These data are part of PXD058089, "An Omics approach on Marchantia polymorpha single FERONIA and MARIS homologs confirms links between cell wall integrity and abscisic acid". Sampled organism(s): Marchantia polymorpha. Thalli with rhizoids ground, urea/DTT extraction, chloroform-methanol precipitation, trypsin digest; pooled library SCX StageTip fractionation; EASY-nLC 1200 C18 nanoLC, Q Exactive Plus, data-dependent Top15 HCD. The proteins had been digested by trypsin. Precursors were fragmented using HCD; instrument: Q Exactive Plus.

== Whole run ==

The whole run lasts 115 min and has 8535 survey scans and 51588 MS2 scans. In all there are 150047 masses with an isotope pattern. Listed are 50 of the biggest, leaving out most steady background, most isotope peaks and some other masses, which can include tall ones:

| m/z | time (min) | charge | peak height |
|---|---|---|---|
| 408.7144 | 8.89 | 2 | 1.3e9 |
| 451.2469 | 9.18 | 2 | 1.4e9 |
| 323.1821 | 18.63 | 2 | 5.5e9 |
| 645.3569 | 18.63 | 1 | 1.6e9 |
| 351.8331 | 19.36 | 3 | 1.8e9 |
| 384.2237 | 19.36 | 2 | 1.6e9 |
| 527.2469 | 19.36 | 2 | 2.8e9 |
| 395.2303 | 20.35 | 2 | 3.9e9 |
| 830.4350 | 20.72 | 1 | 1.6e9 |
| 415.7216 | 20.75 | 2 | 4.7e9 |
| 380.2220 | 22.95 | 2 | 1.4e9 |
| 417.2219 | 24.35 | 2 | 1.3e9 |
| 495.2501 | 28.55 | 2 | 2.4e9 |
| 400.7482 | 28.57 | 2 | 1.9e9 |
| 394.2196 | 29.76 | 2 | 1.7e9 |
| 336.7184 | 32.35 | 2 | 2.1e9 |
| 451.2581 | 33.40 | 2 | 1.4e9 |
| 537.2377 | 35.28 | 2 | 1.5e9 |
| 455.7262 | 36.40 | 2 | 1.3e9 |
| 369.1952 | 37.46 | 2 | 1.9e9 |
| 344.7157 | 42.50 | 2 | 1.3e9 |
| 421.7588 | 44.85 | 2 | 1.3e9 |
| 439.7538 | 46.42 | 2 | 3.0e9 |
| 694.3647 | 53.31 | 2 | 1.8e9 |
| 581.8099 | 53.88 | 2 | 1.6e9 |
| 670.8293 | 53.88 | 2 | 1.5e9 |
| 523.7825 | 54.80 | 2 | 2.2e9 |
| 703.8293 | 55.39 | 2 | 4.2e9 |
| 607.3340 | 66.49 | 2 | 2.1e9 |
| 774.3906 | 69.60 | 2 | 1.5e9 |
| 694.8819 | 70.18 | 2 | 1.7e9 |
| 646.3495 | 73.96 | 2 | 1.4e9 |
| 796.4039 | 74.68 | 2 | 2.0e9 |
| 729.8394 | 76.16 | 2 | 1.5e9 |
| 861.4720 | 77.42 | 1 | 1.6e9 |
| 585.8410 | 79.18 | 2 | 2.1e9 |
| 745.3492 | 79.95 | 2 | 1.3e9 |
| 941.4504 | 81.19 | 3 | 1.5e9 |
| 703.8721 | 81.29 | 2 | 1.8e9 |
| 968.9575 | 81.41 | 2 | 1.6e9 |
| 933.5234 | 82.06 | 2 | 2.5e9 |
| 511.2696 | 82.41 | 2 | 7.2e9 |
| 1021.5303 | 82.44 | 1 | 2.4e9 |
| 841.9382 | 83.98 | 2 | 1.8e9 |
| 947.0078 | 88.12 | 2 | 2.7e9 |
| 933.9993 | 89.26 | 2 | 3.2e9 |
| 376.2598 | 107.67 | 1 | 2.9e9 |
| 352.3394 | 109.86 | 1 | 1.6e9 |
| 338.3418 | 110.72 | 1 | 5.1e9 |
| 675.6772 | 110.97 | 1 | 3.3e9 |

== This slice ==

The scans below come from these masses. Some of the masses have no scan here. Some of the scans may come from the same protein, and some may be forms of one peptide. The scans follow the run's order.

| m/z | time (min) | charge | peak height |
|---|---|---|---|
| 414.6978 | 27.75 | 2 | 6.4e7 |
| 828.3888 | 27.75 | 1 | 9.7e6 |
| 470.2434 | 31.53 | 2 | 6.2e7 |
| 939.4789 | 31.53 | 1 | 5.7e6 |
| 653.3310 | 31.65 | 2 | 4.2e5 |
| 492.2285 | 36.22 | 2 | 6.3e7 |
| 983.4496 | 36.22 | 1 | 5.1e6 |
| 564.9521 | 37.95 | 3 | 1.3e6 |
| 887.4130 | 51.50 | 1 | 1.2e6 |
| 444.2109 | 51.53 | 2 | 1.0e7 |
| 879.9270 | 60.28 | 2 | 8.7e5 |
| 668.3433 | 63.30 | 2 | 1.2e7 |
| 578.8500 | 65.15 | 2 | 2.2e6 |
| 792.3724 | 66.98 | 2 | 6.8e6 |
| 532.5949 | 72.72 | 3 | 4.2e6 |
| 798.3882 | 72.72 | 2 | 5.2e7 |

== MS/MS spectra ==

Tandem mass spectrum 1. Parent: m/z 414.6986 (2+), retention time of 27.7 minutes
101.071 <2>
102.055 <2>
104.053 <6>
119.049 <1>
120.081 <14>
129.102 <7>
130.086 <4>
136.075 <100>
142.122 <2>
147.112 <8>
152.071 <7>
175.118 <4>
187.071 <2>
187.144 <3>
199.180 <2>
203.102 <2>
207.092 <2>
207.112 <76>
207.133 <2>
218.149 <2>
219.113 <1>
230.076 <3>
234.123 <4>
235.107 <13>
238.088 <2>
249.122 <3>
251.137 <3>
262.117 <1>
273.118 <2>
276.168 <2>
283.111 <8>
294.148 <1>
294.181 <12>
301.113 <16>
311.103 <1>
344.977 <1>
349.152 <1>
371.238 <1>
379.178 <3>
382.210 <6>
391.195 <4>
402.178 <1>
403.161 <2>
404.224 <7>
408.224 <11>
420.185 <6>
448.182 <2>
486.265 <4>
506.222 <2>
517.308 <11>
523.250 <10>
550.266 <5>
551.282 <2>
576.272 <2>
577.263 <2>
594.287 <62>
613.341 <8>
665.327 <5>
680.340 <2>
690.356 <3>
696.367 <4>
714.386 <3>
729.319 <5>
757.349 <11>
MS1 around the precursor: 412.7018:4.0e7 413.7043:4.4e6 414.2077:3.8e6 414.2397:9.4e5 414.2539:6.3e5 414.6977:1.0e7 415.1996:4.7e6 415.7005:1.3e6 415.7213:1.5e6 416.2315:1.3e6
Assignment: AYADNFK (prob. 0.99)
Fragment annotation: 120.081 imm(F), 129.102 y1-H2O, 130.086 y1-NH3, 136.075 imm(Y), 147.112 y1, 187.071 AD internal, 207.112 a2, 230.076 DN internal, 234.123 NF-CO internal, 235.107 b2, 262.117 NF internal, 276.168 y2-H2O, 294.181 y2, 301.113 ADN internal, 379.178 y6++, 391.195 y3-NH3, 403.161 b4-H2O, 408.224 y3, 448.182 ADNF internal, 506.222 y4-NH3, 523.250 y4, 576.272 y5-H2O, 577.263 y5-NH3, 594.287 y5, 757.349 y6

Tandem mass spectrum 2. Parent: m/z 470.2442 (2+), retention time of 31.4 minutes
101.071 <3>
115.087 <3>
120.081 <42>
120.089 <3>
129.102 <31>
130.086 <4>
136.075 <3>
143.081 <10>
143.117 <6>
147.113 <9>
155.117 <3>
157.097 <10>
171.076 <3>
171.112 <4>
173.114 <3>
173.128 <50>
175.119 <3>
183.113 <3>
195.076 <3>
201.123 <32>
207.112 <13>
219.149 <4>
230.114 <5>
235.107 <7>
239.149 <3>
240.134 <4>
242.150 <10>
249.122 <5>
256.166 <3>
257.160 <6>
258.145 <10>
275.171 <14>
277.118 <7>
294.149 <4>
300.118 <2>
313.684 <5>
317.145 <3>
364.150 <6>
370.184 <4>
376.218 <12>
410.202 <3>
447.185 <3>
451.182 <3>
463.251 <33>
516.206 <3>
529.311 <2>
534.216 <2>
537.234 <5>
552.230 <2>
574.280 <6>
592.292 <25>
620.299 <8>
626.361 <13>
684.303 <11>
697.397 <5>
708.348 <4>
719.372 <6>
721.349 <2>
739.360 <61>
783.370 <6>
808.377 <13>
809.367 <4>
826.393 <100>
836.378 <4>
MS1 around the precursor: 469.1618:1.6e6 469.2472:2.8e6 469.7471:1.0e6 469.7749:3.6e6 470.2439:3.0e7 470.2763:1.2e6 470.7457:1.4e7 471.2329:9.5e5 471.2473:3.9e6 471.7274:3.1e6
Assignment: ISFESTQK (prob. 0.99)
Fragment annotation: 101.071 imm(Q), 120.081 imm(F), 129.102 y1-H2O, 130.086 y1-NH3, 147.113 y1, 173.128 a2, 183.113 b2-H2O, 201.123 b2, 207.112 SF-CO internal, 230.114 TQ internal, 235.107 SF internal, 249.122 FE-CO internal, 257.160 y2-H2O, 258.145 y2-NH3, 275.171 y2, 277.118 FE internal, 317.145 STQ internal, 364.150 SFE internal, 370.184 y6++, 376.218 y3, 451.182 SFES internal, 463.251 y4, 574.280 y5-H2O, 592.292 y5, 721.349 y6-H2O, 739.360 y6, 808.377 y7-H2O, 809.367 y7-NH3, 826.393 y7

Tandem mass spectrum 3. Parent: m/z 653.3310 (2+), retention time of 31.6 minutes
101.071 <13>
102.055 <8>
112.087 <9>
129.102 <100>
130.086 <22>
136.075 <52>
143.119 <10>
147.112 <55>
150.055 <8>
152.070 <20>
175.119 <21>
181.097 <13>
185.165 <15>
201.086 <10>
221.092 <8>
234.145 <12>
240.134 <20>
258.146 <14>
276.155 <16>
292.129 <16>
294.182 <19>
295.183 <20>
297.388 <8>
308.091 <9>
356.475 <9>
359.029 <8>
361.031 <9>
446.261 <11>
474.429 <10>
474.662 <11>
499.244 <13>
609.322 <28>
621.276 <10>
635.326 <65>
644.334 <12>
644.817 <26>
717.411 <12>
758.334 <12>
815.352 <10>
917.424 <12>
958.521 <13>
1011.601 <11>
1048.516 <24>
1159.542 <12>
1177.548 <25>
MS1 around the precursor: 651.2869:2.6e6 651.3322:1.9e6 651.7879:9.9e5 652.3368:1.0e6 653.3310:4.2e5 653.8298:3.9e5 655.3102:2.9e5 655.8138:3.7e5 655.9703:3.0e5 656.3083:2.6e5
Assignment: KEDTDASLGLEK (prob. 0.99)
Fragment annotation: 102.055 imm(E), 129.102 y1-H2O, 130.086 y1-NH3, 147.112 y1, 240.134 b2-H2O, 258.146 b2, 276.155 y2, 446.261 y4, 644.334 precursor-H2O++, 644.817 precursor-NH3++, 717.411 y7, 917.424 b9, 1048.516 y10, 1159.542 b11, 1177.548 y11

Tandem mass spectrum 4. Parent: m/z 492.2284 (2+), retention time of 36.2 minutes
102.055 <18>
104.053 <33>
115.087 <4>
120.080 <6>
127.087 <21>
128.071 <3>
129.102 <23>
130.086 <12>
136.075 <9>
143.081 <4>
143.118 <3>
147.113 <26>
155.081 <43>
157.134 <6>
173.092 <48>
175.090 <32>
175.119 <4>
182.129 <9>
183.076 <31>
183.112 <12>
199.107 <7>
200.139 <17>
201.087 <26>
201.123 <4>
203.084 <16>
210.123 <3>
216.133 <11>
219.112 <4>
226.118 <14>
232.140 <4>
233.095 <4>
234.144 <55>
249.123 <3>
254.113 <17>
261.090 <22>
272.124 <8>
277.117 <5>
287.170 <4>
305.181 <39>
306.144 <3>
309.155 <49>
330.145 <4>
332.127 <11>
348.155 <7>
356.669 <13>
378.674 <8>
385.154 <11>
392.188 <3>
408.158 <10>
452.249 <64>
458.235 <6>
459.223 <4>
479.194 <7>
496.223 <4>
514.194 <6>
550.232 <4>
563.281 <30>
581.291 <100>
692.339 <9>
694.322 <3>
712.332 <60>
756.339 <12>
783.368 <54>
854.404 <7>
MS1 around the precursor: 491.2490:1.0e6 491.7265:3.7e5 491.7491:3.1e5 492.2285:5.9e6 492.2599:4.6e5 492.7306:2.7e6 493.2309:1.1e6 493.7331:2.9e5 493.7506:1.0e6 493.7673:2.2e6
Assignment: EAAMEFASK (prob. 0.99)
Fragment annotation: 102.055 a1, 104.053 imm(M), 115.087 AA-CO internal, 120.080 imm(F), 129.102 y1-H2O, 130.086 y1-NH3, 143.081 AA internal, 147.113 y1, 173.092 a2, 175.090 AM-CO internal, 183.076 b2-H2O, 201.087 b2, 203.084 AM internal, 216.133 y2-H2O, 219.112 FA internal, 233.095 ME-CO internal, 234.144 y2, 249.123 EF-CO internal, 254.113 b3-H2O, 261.090 ME internal, 272.124 b3, 277.117 EF internal, 287.170 y3-H2O, 305.181 y3, 306.144 FAS internal, 332.127 AME internal, 348.155 y6-NH3++, 356.669 y6++, 385.154 b4-H2O, 392.188 y7++, 408.158 MEF internal, 452.249 y4, 479.194 AMEF internal, 514.194 b5-H2O, 563.281 y5-H2O, 581.291 y5, 694.322 y6-H2O, 712.332 y6, 783.368 y7, 854.404 y8

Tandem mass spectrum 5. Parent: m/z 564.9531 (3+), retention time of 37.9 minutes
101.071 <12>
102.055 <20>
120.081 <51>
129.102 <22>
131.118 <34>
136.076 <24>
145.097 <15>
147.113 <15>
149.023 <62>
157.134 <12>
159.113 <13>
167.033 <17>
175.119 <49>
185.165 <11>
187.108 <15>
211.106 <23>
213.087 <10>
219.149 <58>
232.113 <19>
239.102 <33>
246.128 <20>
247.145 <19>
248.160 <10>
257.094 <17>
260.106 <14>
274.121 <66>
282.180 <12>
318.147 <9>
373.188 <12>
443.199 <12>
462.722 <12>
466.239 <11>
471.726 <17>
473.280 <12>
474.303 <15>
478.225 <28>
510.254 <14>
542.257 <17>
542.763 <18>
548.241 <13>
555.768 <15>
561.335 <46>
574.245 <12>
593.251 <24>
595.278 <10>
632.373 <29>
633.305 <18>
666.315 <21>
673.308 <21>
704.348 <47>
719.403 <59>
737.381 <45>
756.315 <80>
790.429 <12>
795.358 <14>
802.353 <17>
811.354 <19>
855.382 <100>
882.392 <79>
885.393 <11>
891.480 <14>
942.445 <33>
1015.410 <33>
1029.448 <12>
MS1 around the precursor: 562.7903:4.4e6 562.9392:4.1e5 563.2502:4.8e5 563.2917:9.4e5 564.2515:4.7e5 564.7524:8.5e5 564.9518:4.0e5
Assignment: DGKSEGVETASASTVVR (prob. 0.99)
Fragment annotation: 102.055 imm(E), 175.119 y1, 443.199 b9-H2O++, 474.303 y4, 561.335 y5, 574.245 b6, 632.373 y6, 673.308 b7, 719.403 y7, 790.429 y8, 802.353 b8, 885.393 b9-H2O, 891.480 y9
Further peaks fit a co-eluting peptide: IC(+57.02)VYDTSDR, charge 2, m/z 564.75; its peaks: 274.121 b2, 373.188 b3, 478.225 y4, 593.251 y5, 756.315 y6, 855.382 y7, 1015.410 y8

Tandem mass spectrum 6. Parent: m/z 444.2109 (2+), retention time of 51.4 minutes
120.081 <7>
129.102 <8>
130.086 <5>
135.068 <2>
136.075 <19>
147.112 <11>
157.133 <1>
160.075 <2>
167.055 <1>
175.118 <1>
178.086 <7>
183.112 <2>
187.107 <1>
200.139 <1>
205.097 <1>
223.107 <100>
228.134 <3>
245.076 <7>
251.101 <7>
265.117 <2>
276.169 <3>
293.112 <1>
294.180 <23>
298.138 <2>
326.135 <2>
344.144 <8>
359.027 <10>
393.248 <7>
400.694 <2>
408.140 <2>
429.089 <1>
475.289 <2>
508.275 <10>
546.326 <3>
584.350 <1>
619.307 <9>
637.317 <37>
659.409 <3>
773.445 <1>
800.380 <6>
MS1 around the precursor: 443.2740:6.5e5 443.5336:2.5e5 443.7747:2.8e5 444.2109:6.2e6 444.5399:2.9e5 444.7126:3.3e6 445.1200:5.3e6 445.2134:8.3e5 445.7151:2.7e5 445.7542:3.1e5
Assignment: SYEDVFK (prob. 0.99)
Fragment annotation: 120.081 imm(F), 129.102 y1-H2O, 130.086 y1-NH3, 136.075 imm(Y), 147.112 y1, 223.107 a2, 245.076 ED internal, 251.101 b2, 265.117 YE-CO internal, 276.169 y2-H2O, 293.112 YE internal, 294.180 y2, 326.135 EDV-H2O internal, 344.144 EDV internal, 393.248 y3, 400.694 y6++, 408.140 YED internal, 508.275 y4, 619.307 y5-H2O, 637.317 y5, 800.380 y6

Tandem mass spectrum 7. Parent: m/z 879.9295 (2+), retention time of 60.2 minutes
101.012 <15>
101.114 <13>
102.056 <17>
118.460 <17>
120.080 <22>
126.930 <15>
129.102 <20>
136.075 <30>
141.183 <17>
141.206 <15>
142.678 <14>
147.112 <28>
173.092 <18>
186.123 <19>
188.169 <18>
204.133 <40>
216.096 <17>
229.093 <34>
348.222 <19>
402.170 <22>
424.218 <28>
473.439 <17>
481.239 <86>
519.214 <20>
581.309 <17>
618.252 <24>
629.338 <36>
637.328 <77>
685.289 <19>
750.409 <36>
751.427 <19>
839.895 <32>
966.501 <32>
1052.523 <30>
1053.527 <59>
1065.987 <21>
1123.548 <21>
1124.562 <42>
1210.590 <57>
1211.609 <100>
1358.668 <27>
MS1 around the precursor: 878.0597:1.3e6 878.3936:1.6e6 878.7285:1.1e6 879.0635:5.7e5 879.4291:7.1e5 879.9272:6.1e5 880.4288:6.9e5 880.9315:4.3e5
Assignment: ATNNFSASSQIGVGGYGK isolated at M+1 (prob. 0.90)
Fragment annotation: 120.080 imm(F), 129.102 y1-H2O, 136.075 imm(Y), 147.112 y1, 173.092 b2, 186.123 y2-H2O, 204.133 y2, 424.218 y4, 481.239 y5, 618.252 b6-NH3, 637.328 y7, 750.409 y8, 1052.523 y11, 1053.527 y11 iso1, 1210.590 y13

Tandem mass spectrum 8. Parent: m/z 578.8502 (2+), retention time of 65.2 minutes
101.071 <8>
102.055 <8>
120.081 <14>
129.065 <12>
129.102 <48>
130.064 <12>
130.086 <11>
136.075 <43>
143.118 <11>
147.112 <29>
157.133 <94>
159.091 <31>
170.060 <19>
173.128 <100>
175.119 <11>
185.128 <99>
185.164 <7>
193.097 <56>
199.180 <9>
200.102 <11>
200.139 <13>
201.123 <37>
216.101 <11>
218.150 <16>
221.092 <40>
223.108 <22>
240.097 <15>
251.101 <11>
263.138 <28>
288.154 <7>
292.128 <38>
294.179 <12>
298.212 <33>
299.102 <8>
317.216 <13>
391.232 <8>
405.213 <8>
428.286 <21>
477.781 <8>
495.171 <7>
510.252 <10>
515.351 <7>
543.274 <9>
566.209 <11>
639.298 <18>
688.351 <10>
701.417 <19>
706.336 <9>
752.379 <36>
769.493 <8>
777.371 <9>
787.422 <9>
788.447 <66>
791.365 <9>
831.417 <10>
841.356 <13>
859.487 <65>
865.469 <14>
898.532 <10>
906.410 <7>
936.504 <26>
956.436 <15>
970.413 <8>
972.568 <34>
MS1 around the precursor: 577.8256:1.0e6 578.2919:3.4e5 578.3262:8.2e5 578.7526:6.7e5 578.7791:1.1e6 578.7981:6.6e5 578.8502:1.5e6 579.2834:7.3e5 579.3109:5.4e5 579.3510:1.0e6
Assignment: ALLASGEVVAVK (prob. 0.85) / ALLASGEVVVAK (prob. 0.10)
The peaks leave doubt about the order of one residue pair.
Fragment annotation, taking the likeliest candidate: 102.055 imm(E), 129.102 y1-H2O, 130.086 y1-NH3, 147.112 y1, 157.133 a2, 185.128 b2, 298.212 b3, 317.216 y3, 477.781 y10-H2O++, 515.351 y5, 701.417 y7, 788.447 y8, 859.487 y9, 972.568 y10
Further peaks fit a co-eluting peptide: GYALIEYEAK, charge 2, m/z 578.80; its peaks: 218.150 y2, 221.092 b2, 292.128 b3, 405.213 b4, 510.252 y4, 639.298 y5, 752.379 y6, 865.469 y7, 936.504 y8

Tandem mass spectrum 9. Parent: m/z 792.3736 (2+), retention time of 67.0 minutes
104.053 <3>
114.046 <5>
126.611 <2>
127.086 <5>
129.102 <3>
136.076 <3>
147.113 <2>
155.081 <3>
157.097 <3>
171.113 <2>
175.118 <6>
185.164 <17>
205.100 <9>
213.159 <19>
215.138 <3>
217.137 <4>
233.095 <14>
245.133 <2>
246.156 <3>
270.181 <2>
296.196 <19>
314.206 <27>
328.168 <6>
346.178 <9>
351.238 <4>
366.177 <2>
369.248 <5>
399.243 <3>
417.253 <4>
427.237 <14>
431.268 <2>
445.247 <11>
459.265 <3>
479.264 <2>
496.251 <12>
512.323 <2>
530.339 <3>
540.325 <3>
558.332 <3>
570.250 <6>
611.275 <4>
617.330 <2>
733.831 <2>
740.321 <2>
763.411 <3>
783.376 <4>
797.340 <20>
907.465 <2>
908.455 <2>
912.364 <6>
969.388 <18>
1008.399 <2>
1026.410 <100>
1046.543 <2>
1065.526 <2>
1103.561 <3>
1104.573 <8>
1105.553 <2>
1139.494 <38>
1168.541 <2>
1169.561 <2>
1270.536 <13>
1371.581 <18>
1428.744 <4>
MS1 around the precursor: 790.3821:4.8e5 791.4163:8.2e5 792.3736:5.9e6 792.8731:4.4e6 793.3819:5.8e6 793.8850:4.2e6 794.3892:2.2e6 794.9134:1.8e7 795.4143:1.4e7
Assignment: VLTMIGGDGEDSYAR (prob. 0.99)
Fragment annotation: 104.053 imm(M), 136.076 imm(Y), 171.113 IG internal, 175.118 y1, 185.164 a2, 205.100 TM-CO internal, 213.159 b2, 215.138 LT internal, 217.137 MI-CO internal, 233.095 TM internal, 245.133 MI internal, 246.156 y2, 296.196 b3-H2O, 314.206 b3, 328.168 LTM-H2O internal, 346.178 LTM internal, 417.253 a4, 427.237 b4-H2O, 445.247 b4, 459.265 LTMI internal, 496.251 y4, 530.339 a5, 540.325 b5-H2O, 558.332 b5, 570.250 y11++, 611.275 y5, 733.831 y14-H2O++, 740.321 y6, 797.340 y7, 912.364 y8, 969.388 y9, 1008.399 y10-H2O, 1026.410 y10, 1139.494 y11, 1270.536 y12, 1371.581 y13

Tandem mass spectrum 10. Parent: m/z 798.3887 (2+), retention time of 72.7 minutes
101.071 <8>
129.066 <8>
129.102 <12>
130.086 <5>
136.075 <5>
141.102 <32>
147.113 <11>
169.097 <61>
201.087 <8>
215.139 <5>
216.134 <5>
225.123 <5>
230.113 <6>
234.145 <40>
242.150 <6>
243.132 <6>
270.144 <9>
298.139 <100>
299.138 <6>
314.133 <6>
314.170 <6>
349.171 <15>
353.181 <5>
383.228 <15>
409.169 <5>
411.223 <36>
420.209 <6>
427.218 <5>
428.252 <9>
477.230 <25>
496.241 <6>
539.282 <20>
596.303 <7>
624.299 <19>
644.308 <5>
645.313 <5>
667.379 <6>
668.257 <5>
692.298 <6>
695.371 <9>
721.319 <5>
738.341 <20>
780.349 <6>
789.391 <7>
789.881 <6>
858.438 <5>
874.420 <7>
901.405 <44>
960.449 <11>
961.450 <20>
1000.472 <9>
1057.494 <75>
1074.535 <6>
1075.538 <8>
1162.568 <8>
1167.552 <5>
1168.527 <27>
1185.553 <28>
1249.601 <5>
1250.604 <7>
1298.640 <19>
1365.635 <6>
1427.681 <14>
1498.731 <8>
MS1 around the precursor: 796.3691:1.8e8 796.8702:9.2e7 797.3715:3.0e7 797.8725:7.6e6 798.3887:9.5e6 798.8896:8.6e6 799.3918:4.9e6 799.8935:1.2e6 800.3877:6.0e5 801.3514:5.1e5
Assignment: PAELQGVYNFGADSK (prob. 0.99)
Fragment annotation: 101.071 imm(Q), 129.066 GA internal, 129.102 y1-H2O, 130.086 y1-NH3, 136.075 imm(Y), 141.102 a2, 147.113 y1, 169.097 b2, 201.087 AE internal, 215.139 EL-CO internal, 216.134 y2-H2O, 225.123 EL-H2O internal, 234.145 y2, 242.150 LQ internal, 243.132 EL internal, 270.144 a3, 298.139 b3, 314.170 AEL internal, 349.171 y3, 383.228 a4, 411.223 b4, 420.209 y4, 477.230 y5, 539.282 b5, 596.303 b6, 624.299 y6, 667.379 a7, 695.371 b7, 721.319 y7-NH3, 738.341 y7, 789.881 precursor-NH3++, 858.438 b8, 901.405 y8, 1000.472 y9, 1057.494 y10, 1167.552 y11-H2O, 1168.527 y11-NH3, 1185.553 y11, 1298.640 y12, 1427.681 y13

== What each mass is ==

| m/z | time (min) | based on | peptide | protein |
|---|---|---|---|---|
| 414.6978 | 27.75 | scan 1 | AYADNFK | NADH dehydrogenase [ubiquinone] iron-sulfur protein 4, mitochondrial (A0A176WIV5) |
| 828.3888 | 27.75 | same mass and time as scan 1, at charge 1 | AYADNFK | NADH dehydrogenase [ubiquinone] iron-sulfur protein 4, mitochondrial (A0A176WIV5) |
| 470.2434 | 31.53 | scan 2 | ISFESTQK | NADH dehydrogenase [ubiquinone] iron-sulfur protein 4, mitochondrial (A0A176WIV5) |
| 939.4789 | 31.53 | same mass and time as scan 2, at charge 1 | ISFESTQK | NADH dehydrogenase [ubiquinone] iron-sulfur protein 4, mitochondrial (A0A176WIV5) |
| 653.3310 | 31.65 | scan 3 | KEDTDASLGLEK | Uncharacterized protein (A0A176WBL0) |
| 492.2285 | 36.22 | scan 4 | EAAMEFASK | NADH dehydrogenase [ubiquinone] iron-sulfur protein 4, mitochondrial (A0A176WIV5) |
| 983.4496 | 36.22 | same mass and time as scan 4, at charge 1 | EAAMEFASK | NADH dehydrogenase [ubiquinone] iron-sulfur protein 4, mitochondrial (A0A176WIV5) |
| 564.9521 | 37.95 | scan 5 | DGKSEGVETASASTVVR | Uncharacterized protein (A0A176WBL0) |
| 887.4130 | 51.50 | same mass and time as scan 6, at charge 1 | SYEDVFK | Uncharacterized protein (A0A176WNP7) |
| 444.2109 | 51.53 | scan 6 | SYEDVFK | Uncharacterized protein (A0A176WNP7) |
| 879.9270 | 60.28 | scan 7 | ATNNFSASSQIGVGGYGK isolated at M+1 | non-specific serine/threonine protein kinase (A0A176WAC8) |
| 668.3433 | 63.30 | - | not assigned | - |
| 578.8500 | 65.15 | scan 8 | ALLASGEVVAVK | non-specific serine/threonine protein kinase (A0A176WAC8) |
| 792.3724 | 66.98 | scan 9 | VLTMIGGDGEDSYAR | Uncharacterized protein (A0A176WNP7) |
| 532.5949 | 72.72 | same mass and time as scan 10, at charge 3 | PAELQGVYNFGADSK | NADH dehydrogenase [ubiquinone] iron-sulfur protein 4, mitochondrial (A0A176WIV5) |
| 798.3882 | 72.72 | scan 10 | PAELQGVYNFGADSK | NADH dehydrogenase [ubiquinone] iron-sulfur protein 4, mitochondrial (A0A176WIV5) |

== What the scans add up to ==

- Scans 1, 2, 4 and 10: 4 peptides of NADH dehydrogenase [ubiquinone] iron-sulfur protein 4, mitochondrial (AXG93_1865s1230, A0A176WIV5). These scans cover residues 24-38, 84-91, 120-128 and 147-153 of its 162 residues.
- Scans 3 and 5: 2 peptides of Uncharacterized protein (AXG93_942s1120, A0A176WBL0). These scans cover residues 19-30 and 35-51 of its 160 residues.
- Scans 6 and 9: 2 peptides of Uncharacterized protein (AXG93_1104s1080, A0A176WNP7). These scans cover residues 16-30 and 292-298 of its 376 residues.
- Scans 7 and 8: 2 peptides of non-specific serine/threonine protein kinase (AXG93_1626s1030, A0A176WAC8). These scans cover residues 677-694 and 698-709 of its 1003 residues.